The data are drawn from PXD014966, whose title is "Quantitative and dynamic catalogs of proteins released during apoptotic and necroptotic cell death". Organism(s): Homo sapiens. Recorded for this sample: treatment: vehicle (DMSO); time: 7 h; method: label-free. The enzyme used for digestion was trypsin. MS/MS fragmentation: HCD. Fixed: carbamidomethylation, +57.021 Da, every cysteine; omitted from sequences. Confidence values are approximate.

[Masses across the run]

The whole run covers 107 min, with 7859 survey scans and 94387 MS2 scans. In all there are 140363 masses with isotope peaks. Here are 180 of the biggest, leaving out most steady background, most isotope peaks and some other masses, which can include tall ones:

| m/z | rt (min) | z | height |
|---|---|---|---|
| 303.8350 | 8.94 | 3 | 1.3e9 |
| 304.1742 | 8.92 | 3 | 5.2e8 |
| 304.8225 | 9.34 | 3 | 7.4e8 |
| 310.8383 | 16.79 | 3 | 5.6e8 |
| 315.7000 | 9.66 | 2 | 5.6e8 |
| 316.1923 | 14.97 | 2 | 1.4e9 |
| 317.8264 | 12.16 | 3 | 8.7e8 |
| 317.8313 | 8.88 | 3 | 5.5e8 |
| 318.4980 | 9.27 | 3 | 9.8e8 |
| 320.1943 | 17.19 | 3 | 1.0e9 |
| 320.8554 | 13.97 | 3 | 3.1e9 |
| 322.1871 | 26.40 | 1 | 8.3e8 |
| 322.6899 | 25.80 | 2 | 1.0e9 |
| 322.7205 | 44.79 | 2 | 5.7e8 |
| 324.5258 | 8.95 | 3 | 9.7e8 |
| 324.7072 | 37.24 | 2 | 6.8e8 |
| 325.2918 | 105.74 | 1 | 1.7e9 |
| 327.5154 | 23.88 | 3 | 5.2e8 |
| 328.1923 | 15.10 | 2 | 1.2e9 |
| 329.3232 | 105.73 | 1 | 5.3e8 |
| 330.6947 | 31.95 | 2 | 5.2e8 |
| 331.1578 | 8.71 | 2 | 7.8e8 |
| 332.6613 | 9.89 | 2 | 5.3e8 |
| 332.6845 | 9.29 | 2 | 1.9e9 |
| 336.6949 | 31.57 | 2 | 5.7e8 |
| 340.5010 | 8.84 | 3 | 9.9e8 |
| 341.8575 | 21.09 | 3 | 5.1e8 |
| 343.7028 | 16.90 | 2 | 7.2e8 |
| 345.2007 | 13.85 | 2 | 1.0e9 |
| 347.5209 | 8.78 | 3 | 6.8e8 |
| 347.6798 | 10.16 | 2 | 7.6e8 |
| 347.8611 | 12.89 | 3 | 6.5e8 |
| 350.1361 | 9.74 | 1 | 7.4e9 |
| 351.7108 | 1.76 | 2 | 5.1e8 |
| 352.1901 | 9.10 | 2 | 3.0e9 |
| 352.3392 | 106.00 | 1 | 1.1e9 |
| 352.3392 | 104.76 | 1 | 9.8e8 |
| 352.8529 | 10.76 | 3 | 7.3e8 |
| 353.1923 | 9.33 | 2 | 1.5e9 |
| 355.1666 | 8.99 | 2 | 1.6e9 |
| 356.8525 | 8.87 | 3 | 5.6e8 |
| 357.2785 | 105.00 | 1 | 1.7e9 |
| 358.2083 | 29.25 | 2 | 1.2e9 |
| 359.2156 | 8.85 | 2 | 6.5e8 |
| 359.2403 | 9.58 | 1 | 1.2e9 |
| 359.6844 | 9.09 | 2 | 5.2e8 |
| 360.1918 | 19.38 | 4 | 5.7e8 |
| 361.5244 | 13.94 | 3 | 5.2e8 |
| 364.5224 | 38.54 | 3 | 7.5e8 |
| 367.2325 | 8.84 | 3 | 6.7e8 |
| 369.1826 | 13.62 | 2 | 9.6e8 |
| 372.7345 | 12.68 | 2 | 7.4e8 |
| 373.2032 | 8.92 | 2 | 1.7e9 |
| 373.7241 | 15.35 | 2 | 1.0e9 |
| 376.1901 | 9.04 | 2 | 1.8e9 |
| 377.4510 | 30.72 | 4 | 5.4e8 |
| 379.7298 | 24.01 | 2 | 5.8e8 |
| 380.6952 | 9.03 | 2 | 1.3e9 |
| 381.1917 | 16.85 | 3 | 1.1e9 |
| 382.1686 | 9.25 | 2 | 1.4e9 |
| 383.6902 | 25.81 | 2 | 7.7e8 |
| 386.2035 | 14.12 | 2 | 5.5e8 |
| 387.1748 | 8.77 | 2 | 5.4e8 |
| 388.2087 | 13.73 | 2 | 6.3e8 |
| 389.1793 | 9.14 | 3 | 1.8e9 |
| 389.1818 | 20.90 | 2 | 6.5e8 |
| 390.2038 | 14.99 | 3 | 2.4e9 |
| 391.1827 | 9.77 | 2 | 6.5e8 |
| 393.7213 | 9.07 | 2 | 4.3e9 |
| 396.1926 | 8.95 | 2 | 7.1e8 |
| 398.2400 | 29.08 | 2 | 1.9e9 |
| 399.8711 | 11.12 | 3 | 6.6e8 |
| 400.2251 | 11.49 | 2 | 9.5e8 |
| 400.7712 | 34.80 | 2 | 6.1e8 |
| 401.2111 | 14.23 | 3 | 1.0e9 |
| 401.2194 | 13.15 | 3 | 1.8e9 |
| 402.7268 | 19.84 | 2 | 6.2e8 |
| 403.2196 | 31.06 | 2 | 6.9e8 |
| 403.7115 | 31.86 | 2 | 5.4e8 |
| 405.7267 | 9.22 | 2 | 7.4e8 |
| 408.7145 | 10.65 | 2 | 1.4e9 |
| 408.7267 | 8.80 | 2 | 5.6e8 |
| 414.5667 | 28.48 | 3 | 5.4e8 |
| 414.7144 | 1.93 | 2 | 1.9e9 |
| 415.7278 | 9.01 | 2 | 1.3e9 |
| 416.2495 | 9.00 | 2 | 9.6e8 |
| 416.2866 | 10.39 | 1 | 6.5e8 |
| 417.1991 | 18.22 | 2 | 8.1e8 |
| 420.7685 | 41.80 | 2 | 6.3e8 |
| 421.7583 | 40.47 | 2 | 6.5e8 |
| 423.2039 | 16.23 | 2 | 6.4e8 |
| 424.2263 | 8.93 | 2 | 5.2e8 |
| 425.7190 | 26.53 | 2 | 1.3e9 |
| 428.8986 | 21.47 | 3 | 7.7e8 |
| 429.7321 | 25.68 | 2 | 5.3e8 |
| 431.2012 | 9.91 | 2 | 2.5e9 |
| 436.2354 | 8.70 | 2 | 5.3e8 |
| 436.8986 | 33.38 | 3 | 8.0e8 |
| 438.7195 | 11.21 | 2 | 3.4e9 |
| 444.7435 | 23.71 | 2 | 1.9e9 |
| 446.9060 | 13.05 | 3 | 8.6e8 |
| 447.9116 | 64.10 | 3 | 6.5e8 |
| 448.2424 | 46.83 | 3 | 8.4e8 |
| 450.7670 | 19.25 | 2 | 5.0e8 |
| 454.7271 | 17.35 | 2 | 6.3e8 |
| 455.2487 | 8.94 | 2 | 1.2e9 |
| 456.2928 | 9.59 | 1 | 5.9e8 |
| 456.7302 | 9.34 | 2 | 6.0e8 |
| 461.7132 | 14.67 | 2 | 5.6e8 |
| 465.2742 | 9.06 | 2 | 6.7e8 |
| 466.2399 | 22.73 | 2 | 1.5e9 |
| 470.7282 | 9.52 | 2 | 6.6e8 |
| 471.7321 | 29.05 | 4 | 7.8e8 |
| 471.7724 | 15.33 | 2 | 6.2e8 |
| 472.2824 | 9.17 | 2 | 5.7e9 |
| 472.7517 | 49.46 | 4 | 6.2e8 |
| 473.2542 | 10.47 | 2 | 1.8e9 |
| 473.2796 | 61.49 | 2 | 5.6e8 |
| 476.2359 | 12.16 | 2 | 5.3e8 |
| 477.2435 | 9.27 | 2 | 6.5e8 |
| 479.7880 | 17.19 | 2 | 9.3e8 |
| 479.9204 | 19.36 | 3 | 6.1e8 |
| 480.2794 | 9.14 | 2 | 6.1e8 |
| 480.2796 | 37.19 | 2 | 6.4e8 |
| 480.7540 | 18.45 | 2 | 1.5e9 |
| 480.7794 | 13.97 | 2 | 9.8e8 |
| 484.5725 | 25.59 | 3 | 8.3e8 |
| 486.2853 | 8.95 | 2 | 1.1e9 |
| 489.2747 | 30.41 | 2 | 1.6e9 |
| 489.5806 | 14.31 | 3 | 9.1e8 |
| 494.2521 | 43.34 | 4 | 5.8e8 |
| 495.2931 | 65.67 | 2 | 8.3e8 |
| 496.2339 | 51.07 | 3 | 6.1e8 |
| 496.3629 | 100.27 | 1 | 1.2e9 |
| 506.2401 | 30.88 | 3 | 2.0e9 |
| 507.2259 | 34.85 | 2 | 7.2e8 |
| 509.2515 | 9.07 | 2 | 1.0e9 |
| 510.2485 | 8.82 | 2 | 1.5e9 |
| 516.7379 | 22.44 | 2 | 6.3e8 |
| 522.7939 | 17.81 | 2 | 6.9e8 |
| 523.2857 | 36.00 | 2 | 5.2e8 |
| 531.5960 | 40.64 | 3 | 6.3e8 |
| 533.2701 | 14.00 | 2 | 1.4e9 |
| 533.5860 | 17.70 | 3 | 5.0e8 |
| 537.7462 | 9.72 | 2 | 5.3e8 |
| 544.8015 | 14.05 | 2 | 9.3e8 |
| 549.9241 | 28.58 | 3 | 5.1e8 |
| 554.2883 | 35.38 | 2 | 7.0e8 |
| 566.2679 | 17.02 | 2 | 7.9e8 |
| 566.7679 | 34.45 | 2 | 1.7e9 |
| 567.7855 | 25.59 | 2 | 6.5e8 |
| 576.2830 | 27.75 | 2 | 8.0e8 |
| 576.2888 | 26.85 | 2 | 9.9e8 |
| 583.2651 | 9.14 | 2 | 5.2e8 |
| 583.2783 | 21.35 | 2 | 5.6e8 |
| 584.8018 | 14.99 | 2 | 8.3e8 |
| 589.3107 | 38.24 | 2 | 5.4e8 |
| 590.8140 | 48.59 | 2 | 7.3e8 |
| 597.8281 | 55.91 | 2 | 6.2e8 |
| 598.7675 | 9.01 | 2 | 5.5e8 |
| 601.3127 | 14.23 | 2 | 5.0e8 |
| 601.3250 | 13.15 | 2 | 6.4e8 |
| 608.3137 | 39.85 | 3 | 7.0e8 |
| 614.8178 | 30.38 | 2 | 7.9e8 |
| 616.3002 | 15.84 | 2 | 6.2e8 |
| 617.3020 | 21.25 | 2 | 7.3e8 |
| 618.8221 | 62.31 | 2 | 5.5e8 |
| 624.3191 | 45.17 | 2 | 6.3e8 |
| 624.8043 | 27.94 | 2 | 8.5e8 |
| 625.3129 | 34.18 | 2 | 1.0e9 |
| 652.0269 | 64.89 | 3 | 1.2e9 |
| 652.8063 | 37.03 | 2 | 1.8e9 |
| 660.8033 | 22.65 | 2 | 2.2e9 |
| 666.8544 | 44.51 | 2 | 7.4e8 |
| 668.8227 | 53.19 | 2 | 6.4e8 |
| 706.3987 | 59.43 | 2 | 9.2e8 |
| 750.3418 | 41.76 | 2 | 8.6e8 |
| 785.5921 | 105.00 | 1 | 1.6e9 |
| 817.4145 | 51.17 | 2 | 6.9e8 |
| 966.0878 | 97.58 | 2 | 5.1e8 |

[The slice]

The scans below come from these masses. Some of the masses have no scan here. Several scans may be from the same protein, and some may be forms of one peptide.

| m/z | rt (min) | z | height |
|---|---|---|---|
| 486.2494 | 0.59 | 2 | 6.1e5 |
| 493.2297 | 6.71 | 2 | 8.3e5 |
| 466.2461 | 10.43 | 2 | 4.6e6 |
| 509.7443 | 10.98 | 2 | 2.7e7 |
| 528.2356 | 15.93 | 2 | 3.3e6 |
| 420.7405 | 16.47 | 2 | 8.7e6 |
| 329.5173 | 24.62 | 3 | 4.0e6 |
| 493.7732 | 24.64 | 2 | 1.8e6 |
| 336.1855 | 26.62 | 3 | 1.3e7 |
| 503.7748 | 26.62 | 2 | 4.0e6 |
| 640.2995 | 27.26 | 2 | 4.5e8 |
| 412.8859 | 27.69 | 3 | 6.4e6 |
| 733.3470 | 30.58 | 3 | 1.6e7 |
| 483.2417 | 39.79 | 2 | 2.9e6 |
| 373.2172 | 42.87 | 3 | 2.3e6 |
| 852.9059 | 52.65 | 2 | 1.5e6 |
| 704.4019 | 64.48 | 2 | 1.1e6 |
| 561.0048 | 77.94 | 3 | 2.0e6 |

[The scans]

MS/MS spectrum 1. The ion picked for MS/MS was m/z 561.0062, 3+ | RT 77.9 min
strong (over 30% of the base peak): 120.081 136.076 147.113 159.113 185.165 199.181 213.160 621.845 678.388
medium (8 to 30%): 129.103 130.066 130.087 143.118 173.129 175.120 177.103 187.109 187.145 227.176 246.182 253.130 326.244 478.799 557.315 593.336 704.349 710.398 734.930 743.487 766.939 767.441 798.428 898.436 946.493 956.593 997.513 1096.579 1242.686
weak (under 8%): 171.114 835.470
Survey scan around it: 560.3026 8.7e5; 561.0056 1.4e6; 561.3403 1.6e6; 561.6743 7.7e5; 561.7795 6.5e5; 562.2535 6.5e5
Proposed peptides:
1. VLIIGGGDGGVLREVVK: 99%
Protein: Spermidine synthase (SRM, P19623)
Peak assignments:
- y1-H2O, 129.103
- y1-NH3, 130.087
- internal IG-CO, 143.118
- y1, 147.113
- internal IG, 171.114
- y3++, 173.129
- a2, 185.165
- internal LI-CO, 199.181
- b2, 213.160
- internal LI, 227.176
- y2, 246.182
- b3, 326.244
- y9++, 478.799
- y12++, 593.336
- y13++, 621.845
- y14++, 678.388
- y15++, 734.930
- y6, 743.487
- y9, 956.593
- y13, 1242.686

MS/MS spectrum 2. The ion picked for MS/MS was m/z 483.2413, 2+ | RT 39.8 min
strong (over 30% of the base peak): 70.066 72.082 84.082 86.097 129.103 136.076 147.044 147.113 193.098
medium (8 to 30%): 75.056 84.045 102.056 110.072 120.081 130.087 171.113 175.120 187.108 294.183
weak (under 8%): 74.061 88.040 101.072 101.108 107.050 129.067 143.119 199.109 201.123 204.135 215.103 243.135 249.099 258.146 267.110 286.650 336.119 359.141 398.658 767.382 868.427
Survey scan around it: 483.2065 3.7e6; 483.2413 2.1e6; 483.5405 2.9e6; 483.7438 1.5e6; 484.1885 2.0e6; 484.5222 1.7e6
Proposed peptides:
1. PTCLAEFK: 98%
Protein: Protein-tyrosine kinase 2-beta (PTK2B, Q14289)
Peak assignments:
- Imm-P, 70.066
- Imm-T, 74.061
- Imm-E-H2O, 84.045
- Imm-K-NH3, 84.082
- Imm-L/I, 86.097
- Imm-K, 101.108
- Imm-E, 102.056
- Imm-F, 120.081
- y1-H2O, 129.103
- y1-NH3, 130.087
- y1, 147.113
- a2, 171.113
- b2, 199.109
- y2, 294.183
- b3, 359.141
- y6, 767.382
- y7, 868.427

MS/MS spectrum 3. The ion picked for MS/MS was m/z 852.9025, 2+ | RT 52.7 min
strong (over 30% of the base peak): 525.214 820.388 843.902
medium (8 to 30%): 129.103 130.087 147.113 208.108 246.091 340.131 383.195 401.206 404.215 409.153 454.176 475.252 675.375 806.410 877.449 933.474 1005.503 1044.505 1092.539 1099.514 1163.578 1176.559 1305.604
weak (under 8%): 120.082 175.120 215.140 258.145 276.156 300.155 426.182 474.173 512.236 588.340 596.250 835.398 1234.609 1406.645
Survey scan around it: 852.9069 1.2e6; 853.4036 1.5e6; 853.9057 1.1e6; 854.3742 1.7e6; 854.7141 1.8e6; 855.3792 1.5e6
Proposed peptides:
1. QPMNAASGAAMSLAGAEK: 99%
Protein: Amino acid transporter heavy chain SLC3A2 (SLC3A2, P08195)
Peak assignments:
- y1-H2O, 129.103
- y1-NH3, 130.087
- y1, 147.113
- b2-H2O, 208.108
- internal MN, 246.091
- y2-H2O, 258.145
- y2, 276.156
- b3-NH3, 340.131
- y4, 404.215
- b4-NH3, 454.176
- y5, 475.252
- b5-NH3, 525.214
- y6, 588.340
- b6-NH3, 596.250
- y7, 675.375
- y8, 806.410
- prec-H2O++, 843.902
- y9, 877.449
- y11, 1005.503
- y12, 1092.539
- y13, 1163.578
- y14, 1234.609

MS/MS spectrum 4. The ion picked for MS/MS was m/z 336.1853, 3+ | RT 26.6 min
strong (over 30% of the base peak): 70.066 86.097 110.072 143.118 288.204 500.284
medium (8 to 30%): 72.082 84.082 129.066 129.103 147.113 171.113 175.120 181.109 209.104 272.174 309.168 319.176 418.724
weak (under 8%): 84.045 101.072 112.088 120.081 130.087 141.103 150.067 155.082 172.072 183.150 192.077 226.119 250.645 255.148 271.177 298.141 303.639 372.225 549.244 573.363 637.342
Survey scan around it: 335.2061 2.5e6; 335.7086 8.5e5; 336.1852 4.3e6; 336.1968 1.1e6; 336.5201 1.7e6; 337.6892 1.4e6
Proposed peptides:
1. GLGAAHPDLR: 99%
Protein: CCAAT/enhancer-binding protein alpha (CEBPA, P49715)
Peak assignments:
- Imm-P, 70.066
- Imm-L/I, 86.097
- internal GA-CO, 101.072
- Imm-H, 110.072
- Imm-R-NH3, 112.088
- internal GA, 129.066
- a2, 143.118
- b2, 171.113
- y1, 175.120
- internal AH-CO, 181.109
- internal AH, 209.104
- y4++, 250.645
- y2-NH3, 271.177
- y2, 288.204
- y5++, 319.176
- y8++, 418.724
- y4, 500.284
- y5, 637.342

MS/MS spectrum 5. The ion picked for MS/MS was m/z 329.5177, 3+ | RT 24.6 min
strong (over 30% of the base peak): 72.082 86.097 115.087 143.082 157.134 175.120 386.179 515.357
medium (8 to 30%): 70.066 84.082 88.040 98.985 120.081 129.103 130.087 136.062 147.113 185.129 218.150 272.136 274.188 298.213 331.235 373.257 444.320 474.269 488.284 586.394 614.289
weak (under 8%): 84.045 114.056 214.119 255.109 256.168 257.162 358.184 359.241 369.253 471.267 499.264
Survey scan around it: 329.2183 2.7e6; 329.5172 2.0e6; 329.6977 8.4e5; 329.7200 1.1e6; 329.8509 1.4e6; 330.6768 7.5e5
Proposed peptides:
1. DRNLDVVR: 99%
Protein: RNA-binding protein 42 (RBM42, Q9BTD8)
Peak assignments:
- Imm-V, 72.082
- Imm-L/I, 86.097
- a1, 88.040
- y1, 175.120
- b2-NH3, 255.109
- y2-NH3, 257.162
- b2, 272.136
- y2, 274.188
- a3, 358.184
- y3, 373.257
- b3, 386.179
- a4, 471.267
- y4, 488.284
- b4, 499.264
- b5, 614.289
Probable co-eluting peptide: AAALLAK [z=2] - b2 143.082, y1 147.113, b3 214.119, y2 218.150, y3 331.235, y4 444.320, y5 515.357, y6 586.394

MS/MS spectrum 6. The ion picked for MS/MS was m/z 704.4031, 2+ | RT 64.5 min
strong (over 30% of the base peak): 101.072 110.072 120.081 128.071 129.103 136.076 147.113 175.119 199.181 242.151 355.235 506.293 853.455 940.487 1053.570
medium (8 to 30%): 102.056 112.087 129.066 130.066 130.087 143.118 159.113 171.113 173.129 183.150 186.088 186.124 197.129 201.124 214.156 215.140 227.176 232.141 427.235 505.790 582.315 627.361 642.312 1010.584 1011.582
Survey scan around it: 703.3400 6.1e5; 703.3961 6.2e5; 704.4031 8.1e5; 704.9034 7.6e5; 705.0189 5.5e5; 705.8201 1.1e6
Proposed peptides:
1. ILQISPEGPLQGR: 99%
Protein: Dedicator of cytokinesis protein 10 (DOCK10, Q96BY6)
Peak assignments:
- Imm-Q, 101.072
- Imm-E, 102.056
- Imm-R-NH3, 112.087
- y1, 175.119
- a2, 199.181
- b2, 227.176
- y2, 232.141
- b3, 355.235
- y8++, 427.235
- y11-H2O++, 582.315
- y6, 627.361
- y8, 853.455
- y9, 940.487
- y10, 1053.570

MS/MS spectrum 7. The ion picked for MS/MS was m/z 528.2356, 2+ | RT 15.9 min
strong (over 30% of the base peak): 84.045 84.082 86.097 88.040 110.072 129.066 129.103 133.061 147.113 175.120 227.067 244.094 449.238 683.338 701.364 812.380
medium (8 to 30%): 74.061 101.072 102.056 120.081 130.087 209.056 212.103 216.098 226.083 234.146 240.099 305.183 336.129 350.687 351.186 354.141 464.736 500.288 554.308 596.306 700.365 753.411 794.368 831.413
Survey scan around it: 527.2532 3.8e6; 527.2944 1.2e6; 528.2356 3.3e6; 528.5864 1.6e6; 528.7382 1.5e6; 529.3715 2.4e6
Proposed peptides:
1. DQESFGSASK: 99%
Protein: Intersectin-2 (ITSN2, Q9NZM3)
Peak assignments:
- Imm-E-H2O, 84.045
- Imm-K-NH3, 84.082
- a1, 88.040
- Imm-Q, 101.072
- Imm-E, 102.056
- Imm-F, 120.081
- y1-H2O, 129.103
- y1-NH3, 130.087
- y1, 147.113
- a2, 216.098
- b2-H2O, 226.083
- b2-NH3, 227.067
- y2, 234.146
- b2, 244.094
- y3, 305.183
- y5, 449.238
- y6, 596.306
- y7, 683.338
- y8-H2O, 794.368
- y8, 812.380

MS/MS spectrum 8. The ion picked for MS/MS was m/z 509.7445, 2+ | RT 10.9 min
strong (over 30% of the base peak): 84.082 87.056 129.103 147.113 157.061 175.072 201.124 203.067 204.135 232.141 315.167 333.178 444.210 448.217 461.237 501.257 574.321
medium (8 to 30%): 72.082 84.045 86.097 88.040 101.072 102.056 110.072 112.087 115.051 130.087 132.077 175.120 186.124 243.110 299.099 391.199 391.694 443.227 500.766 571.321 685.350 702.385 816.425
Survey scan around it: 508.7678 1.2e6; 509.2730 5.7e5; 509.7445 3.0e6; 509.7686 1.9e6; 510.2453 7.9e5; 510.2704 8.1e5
Proposed peptides:
1. SDNQLQEGK: 99%
Protein: Transgelin-2 (TAGLN2, P37802)
Peak assignments:
- Imm-E-H2O, 84.045
- Imm-K-NH3, 84.082
- Imm-L/I, 86.097
- Imm-N, 87.056
- Imm-D, 88.040
- Imm-Q, 101.072
- Imm-E, 102.056
- y1-H2O, 129.103
- y1-NH3, 130.087
- y1, 147.113
- a2, 175.072
- y2-H2O, 186.124
- b2, 203.067
- y2, 204.135
- internal NQ, 243.110
- b3-H2O, 299.099
- y3-H2O, 315.167
- y3, 333.178
- y4-H2O, 443.227
- y4-NH3, 444.210
- y4, 461.237
- y5, 574.321
- y6-NH3, 685.350
- y6, 702.385
- y7, 816.425

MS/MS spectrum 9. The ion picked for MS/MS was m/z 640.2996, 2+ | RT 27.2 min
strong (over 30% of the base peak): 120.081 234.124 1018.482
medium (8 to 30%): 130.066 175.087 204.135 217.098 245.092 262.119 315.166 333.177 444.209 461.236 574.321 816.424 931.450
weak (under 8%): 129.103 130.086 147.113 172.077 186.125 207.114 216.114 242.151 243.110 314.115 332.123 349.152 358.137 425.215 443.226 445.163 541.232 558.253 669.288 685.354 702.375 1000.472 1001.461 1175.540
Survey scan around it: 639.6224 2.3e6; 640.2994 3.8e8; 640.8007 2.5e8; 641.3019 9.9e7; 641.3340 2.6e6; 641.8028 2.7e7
Compared with scan 8, this peptide measures about 261.11 Da heavier. The peaks in common include scan 8's y1, y2, y3, y4, y5, y6 and y7.
Proposed peptides:
1. NFSDNQLQEGK: 99%
Protein: Transgelin-2 (TAGLN2, P37802)
Peak assignments:
- Imm-F, 120.081
- y1-H2O, 129.103
- y1-NH3, 130.086
- y1, 147.113
- y2-H2O, 186.125
- y2, 204.135
- a2, 234.124
- internal QL, 242.151
- internal NQ, 243.110
- b2-NH3, 245.092
- b2, 262.119
- y3-H2O, 315.166
- b3-NH3, 332.123
- y3, 333.177
- b3, 349.152
- internal DNQ, 358.137
- y4-H2O, 443.226
- y4-NH3, 444.209
- y4, 461.236
- y5, 574.321
- y6-NH3, 685.354
- y6, 702.375
- y7, 816.424
- y8, 931.450
- y9-H2O, 1000.472
- y9-NH3, 1001.461
- y9, 1018.482

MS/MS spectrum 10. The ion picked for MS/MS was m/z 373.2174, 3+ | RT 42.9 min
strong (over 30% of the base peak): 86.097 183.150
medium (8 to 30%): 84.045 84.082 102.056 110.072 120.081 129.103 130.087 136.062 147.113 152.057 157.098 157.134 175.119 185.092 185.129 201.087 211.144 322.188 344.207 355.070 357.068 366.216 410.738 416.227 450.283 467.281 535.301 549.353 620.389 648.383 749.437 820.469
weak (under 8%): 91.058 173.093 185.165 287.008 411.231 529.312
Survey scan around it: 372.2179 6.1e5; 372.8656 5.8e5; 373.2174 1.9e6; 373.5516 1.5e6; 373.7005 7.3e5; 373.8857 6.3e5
Proposed peptides:
1. SPIAEAVFRK: 99%
Protein: Low molecular weight phosphotyrosine protein phosphatase (ACP1, P24666)
Peak assignments:
- Imm-E-H2O, 84.045
- Imm-K-NH3, 84.082
- Imm-L/I, 86.097
- Imm-E, 102.056
- Imm-F, 120.081
- y1-H2O, 129.103
- y1-NH3, 130.087
- y1, 147.113
- a2, 157.098
- internal IA-CO, 157.134
- internal AE-CO, 173.093
- internal PI-CO, 183.150
- b2, 185.092
- internal IA, 185.129
- internal AE, 201.087
- internal PI, 211.144
- y9+++, 344.207
- y6-H2O++, 366.216
- y7++, 410.738
- y3, 450.283
- y8++, 467.281
- y4, 549.353
- y5, 620.389
- y6, 749.437
- y7, 820.469

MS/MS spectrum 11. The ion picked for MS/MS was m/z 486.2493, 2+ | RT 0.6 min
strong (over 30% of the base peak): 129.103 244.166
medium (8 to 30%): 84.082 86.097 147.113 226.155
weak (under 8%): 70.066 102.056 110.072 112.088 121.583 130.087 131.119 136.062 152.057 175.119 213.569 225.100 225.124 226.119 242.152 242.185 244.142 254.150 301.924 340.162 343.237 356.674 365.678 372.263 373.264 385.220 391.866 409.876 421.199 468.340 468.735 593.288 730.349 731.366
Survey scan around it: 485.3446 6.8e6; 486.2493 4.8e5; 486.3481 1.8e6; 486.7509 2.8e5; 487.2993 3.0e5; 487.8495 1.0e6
Proposed peptides:
1. LQHSGSTNK: 98%
Protein: Probable helicase with zinc finger domain (HELZ, P42694)
Peak assignments:
- Imm-K-NH3, 84.082
- Imm-L/I, 86.097
- Imm-H, 110.072
- y1-H2O, 129.103
- y1-NH3, 130.087
- y1, 147.113
- y4++, 225.124
- b2, 242.152
- y7-H2O++, 356.674
- y7++, 365.678
- y8-NH3++, 421.199
- y6, 593.288
- y7, 730.349

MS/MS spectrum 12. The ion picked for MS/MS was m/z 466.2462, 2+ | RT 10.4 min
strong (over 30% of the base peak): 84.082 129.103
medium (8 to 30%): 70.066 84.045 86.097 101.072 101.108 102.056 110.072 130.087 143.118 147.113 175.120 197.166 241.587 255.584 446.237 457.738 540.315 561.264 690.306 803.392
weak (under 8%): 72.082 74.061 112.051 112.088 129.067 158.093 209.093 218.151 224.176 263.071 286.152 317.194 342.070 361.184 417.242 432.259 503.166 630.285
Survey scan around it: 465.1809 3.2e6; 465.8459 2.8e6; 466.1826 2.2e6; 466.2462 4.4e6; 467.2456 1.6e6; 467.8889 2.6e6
Proposed peptides:
1. KLEDEAAR: 99%
Protein: Intersectin-2 (ITSN2, Q9NZM3)
Peak assignments:
- Imm-E-H2O, 84.045
- Imm-K-NH3, 84.082
- Imm-L/I, 86.097
- a1, 101.108
- Imm-E, 102.056
- Imm-R-NH3, 112.088
- y1-NH3, 158.093
- y1, 175.120
- b2-H2O, 224.176
- y3, 317.194
- y4, 446.237
- prec-NH3++, 457.738
- y5, 561.264
- y6, 690.306
- y7, 803.392

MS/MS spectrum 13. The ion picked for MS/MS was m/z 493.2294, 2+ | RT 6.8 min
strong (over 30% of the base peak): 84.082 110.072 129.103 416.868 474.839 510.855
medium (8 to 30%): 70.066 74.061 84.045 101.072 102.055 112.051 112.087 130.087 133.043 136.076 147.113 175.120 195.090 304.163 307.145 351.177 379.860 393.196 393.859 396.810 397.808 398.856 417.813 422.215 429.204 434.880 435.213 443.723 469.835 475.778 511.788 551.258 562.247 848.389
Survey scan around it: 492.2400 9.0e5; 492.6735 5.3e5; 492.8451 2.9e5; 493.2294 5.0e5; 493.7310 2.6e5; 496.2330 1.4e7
Proposed peptides:
1. HGGVAEQCK: 99%
Protein: Dedicator of cytokinesis protein 10 (DOCK10, Q96BY6)
Peak assignments:
- Imm-E-H2O, 84.045
- Imm-K-NH3, 84.082
- Imm-Q, 101.072
- Imm-E, 102.055
- Imm-H, 110.072
- y1-H2O, 129.103
- y1-NH3, 130.087
- Imm-C(cam), 133.043
- y1, 147.113
- b2, 195.090
- y2, 307.145
- b4, 351.177
- b5, 422.215
- b6, 551.258
- y8, 848.389

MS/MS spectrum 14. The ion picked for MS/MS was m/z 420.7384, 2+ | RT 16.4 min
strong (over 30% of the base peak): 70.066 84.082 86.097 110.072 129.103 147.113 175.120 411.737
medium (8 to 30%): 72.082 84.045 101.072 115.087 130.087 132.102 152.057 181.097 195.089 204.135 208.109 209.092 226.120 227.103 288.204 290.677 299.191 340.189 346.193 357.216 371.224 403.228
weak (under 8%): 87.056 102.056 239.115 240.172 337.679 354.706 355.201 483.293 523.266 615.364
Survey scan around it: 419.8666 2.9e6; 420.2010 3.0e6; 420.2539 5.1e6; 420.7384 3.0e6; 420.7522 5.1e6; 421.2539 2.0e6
Proposed peptides:
1. QPNNVIR: 90%
Protein: SUZ RNA-binding domain-containing (SZRD1, Q7Z422)
Peak assignments:
- Imm-P, 70.066
- Imm-V, 72.082
- Imm-Q-NH3, 84.045
- Imm-L/I, 86.097
- Imm-N, 87.056
- a1, 101.072
- y1, 175.120
- b2-H2O, 208.109
- b2-NH3, 209.092
- b2, 226.120
- y2, 288.204
- prec-H2O++, 411.737
- y5, 615.364

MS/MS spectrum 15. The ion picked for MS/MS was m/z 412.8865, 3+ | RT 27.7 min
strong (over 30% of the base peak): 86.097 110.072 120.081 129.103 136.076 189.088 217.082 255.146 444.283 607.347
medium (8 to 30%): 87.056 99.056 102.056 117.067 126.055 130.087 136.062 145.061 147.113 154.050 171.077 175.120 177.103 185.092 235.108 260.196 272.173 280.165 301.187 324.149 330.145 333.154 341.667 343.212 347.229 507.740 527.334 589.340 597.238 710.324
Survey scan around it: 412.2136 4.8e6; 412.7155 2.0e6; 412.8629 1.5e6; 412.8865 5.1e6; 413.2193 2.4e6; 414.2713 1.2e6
Proposed peptides:
1. GSSNHNLLAAPR: 99%
Protein: Conserved oligomeric Golgi complex subunit 7 (COG7, P83436)
Peak assignments:
- Imm-L/I, 86.097
- Imm-N, 87.056
- Imm-H, 110.072
- a2, 117.067
- b2, 145.061
- y1, 175.120
- y2-NH3, 255.146
- y2, 272.173
- y3, 343.212
- y5, 527.334
- b6, 597.238
- b7, 710.324

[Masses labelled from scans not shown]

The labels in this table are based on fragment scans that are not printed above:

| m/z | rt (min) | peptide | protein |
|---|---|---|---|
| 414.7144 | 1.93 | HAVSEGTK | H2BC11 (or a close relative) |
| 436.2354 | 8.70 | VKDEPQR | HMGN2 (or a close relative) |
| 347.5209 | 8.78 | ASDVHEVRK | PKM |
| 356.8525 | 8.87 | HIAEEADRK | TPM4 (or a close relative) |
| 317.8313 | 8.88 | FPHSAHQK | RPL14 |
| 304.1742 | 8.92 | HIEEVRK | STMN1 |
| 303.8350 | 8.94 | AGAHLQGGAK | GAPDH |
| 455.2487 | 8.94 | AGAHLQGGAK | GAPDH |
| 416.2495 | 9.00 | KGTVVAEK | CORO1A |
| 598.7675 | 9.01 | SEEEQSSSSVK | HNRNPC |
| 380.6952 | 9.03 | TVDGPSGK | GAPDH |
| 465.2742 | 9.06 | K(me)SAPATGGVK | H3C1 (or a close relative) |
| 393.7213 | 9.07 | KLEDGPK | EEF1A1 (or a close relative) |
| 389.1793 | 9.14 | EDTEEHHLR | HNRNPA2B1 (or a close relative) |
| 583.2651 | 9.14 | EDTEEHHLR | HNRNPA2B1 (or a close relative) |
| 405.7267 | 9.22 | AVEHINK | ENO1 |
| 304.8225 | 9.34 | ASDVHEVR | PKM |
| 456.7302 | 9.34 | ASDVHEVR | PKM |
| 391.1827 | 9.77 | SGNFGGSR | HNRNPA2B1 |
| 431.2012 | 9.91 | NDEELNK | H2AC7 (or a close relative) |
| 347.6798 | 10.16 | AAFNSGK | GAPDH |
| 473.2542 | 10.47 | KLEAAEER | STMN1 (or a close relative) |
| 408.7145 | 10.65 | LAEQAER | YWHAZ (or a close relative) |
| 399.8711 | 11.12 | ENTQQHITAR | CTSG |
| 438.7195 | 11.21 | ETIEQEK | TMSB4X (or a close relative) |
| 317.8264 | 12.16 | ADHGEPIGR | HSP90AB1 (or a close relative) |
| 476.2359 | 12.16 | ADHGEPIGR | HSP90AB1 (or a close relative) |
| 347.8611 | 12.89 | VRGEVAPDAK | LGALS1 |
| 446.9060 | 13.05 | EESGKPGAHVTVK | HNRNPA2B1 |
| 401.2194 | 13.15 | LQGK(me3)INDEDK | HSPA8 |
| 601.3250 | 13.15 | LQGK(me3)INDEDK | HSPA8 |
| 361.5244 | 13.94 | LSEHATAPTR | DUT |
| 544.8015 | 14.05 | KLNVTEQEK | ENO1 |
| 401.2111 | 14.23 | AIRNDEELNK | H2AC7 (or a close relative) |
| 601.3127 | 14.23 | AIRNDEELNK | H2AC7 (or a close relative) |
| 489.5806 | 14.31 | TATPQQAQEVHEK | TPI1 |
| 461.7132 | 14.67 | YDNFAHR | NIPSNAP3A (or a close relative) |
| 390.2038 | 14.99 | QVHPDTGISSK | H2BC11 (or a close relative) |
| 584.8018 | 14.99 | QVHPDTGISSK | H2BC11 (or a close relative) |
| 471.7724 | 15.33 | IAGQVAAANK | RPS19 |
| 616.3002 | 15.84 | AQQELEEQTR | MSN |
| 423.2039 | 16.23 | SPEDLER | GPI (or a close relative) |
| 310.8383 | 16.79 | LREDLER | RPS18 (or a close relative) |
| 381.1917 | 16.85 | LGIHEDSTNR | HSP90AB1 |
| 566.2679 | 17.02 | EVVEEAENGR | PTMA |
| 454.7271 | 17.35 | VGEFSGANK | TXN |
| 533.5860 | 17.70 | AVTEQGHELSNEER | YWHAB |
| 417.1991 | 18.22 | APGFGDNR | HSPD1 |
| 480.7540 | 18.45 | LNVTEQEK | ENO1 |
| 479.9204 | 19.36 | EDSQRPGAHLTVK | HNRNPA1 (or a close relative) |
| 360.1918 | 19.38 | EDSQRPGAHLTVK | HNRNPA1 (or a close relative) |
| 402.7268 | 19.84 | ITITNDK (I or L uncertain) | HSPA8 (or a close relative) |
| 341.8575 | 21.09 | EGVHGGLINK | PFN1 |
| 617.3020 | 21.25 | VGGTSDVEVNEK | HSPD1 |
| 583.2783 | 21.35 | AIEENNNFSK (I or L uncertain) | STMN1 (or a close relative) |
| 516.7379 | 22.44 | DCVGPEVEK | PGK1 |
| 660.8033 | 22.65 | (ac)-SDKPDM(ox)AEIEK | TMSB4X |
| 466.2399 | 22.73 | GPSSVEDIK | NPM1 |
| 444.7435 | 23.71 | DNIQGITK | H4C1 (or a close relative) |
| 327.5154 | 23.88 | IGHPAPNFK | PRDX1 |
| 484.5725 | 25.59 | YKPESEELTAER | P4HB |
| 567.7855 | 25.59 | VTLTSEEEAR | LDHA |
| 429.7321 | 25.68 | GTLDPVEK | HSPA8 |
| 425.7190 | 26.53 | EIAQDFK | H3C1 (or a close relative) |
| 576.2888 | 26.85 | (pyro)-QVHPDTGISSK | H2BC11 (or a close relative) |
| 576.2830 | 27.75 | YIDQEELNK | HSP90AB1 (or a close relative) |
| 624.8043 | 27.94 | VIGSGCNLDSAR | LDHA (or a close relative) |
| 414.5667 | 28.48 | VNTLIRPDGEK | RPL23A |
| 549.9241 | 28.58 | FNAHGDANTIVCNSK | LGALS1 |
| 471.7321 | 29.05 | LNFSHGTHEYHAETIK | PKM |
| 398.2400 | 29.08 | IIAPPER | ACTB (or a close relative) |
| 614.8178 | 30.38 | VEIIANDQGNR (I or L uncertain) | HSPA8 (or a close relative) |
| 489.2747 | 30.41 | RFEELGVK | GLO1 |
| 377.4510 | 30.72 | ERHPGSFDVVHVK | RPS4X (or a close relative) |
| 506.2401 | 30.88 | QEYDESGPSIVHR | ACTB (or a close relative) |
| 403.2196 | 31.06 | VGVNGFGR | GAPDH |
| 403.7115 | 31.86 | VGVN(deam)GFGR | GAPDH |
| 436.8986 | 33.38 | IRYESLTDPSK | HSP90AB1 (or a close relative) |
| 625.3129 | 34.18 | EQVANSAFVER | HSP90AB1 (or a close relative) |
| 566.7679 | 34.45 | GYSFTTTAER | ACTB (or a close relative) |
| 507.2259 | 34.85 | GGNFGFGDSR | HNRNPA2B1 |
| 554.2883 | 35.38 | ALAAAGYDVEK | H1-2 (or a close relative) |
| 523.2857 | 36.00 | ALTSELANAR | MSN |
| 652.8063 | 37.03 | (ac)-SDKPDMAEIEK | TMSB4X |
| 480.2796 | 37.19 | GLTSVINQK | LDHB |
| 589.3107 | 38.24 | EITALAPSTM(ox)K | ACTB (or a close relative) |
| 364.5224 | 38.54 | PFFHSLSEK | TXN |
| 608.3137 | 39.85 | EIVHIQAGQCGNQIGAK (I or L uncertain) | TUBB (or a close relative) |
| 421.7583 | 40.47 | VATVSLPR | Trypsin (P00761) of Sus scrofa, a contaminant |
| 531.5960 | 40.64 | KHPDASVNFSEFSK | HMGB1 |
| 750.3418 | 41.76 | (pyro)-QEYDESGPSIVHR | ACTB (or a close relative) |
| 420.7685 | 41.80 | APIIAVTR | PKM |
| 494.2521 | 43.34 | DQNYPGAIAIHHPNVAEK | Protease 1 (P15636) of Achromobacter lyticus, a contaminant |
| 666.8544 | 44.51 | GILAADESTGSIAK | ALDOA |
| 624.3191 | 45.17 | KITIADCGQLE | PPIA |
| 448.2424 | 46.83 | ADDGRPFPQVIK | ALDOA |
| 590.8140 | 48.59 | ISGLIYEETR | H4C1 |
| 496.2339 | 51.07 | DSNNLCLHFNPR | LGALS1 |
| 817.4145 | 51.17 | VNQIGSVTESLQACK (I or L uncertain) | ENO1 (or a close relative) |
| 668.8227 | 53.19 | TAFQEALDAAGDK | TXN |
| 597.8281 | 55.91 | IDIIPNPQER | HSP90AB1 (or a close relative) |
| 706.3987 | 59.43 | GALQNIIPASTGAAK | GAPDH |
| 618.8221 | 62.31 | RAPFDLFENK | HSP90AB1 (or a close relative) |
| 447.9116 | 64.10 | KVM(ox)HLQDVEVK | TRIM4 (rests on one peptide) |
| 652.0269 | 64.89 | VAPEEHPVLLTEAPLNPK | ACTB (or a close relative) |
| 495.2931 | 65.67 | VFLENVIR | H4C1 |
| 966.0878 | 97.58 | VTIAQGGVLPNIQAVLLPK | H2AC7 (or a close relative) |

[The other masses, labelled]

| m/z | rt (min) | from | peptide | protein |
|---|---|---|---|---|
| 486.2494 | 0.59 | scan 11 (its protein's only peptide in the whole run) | LQHSGSTNK | HELZ (rests on one peptide) |
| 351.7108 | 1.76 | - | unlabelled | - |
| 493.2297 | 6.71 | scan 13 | HGGVAEQCK | DOCK10 |
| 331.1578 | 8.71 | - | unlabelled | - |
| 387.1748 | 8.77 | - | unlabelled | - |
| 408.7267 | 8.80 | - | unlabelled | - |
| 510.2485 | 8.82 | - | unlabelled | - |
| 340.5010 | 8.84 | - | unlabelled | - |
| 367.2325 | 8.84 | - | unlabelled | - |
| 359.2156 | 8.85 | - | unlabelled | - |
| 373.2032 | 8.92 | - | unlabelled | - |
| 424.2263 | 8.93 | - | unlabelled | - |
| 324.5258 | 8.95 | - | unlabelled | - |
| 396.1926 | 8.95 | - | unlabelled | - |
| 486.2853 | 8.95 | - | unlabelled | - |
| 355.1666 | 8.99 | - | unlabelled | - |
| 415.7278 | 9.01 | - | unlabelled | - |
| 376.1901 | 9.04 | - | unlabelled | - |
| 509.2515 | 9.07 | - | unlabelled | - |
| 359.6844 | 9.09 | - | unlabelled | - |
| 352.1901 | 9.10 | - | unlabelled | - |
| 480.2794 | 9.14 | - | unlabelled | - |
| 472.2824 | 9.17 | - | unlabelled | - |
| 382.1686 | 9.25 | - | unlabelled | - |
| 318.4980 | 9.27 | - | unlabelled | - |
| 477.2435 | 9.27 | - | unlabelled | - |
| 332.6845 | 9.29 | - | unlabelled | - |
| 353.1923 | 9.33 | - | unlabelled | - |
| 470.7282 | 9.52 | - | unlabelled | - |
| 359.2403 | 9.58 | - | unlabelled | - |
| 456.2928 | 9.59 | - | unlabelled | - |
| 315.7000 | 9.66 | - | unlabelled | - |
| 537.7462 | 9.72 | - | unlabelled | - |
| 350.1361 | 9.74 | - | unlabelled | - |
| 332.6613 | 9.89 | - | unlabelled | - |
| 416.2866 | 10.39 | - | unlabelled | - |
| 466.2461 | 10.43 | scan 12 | KLEDEAAR | ITSN2 |
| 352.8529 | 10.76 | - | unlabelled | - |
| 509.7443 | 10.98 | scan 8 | SDNQLQEGK | TAGLN2 |
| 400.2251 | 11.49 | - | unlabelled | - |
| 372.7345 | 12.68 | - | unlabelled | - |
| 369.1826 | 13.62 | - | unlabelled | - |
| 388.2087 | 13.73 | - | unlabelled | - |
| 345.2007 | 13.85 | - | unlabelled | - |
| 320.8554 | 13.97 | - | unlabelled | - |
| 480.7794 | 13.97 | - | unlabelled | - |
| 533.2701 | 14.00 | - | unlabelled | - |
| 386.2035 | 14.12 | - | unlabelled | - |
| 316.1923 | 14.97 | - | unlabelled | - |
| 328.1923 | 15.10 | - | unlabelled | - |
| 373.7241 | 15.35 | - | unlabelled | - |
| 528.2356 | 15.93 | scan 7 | DQESFGSASK | ITSN2 |
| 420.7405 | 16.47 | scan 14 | QPNNVIR | SZRD1 |
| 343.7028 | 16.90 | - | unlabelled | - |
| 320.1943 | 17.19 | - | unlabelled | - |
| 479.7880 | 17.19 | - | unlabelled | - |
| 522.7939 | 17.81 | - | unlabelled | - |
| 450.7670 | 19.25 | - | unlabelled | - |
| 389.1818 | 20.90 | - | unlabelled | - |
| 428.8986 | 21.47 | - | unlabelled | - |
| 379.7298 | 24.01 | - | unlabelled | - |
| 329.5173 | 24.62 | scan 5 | DRNLDVVR | RBM42 |
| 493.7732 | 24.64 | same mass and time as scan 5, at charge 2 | DRNLDVVR | RBM42 |
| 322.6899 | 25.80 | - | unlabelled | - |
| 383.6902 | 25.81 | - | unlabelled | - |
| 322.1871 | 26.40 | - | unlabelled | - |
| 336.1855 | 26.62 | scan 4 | GLGAAHPDLR | CEBPA |
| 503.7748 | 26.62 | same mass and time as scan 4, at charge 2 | GLGAAHPDLR | CEBPA |
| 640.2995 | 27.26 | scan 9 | NFSDNQLQEGK | TAGLN2 |
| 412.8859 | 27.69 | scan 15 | GSSNHNLLAAPR | COG7 |
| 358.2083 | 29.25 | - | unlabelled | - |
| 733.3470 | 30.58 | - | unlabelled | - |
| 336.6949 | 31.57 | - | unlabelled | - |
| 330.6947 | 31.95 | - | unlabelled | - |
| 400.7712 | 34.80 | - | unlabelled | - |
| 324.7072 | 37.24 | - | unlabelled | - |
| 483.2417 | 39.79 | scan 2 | PTCLAEFK | PTK2B |
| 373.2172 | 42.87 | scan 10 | SPIAEAVFRK | ACP1 |
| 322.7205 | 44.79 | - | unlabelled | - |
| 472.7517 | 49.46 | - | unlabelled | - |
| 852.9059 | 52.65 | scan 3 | QPMNAASGAAMSLAGAEK | SLC3A2 |
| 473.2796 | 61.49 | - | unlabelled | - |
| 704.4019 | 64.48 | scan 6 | ILQISPEGPLQGR | DOCK10 |
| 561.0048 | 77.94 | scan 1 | VLIIGGGDGGVLREVVK | SRM |
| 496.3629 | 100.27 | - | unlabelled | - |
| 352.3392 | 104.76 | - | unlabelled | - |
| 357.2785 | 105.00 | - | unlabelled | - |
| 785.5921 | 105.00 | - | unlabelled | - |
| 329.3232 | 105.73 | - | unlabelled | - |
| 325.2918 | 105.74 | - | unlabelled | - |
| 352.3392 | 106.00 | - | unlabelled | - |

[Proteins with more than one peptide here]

- Scans 6 and 13: 2 peptides of Dedicator of cytokinesis protein 10 (DOCK10, Q96BY6). These scans cover residues 288-300 and 1990-1998 of its 2186 residues.
- Scans 7 and 12: 2 peptides of Intersectin-2 (ITSN2, Q9NZM3). These scans cover residues 687-694 and 1038-1047 of its 1697 residues.
- Scans 8 and 9: 2 peptides of Transgelin-2 (TAGLN2, P37802). These scans cover residues 161-171 of its 199 residues.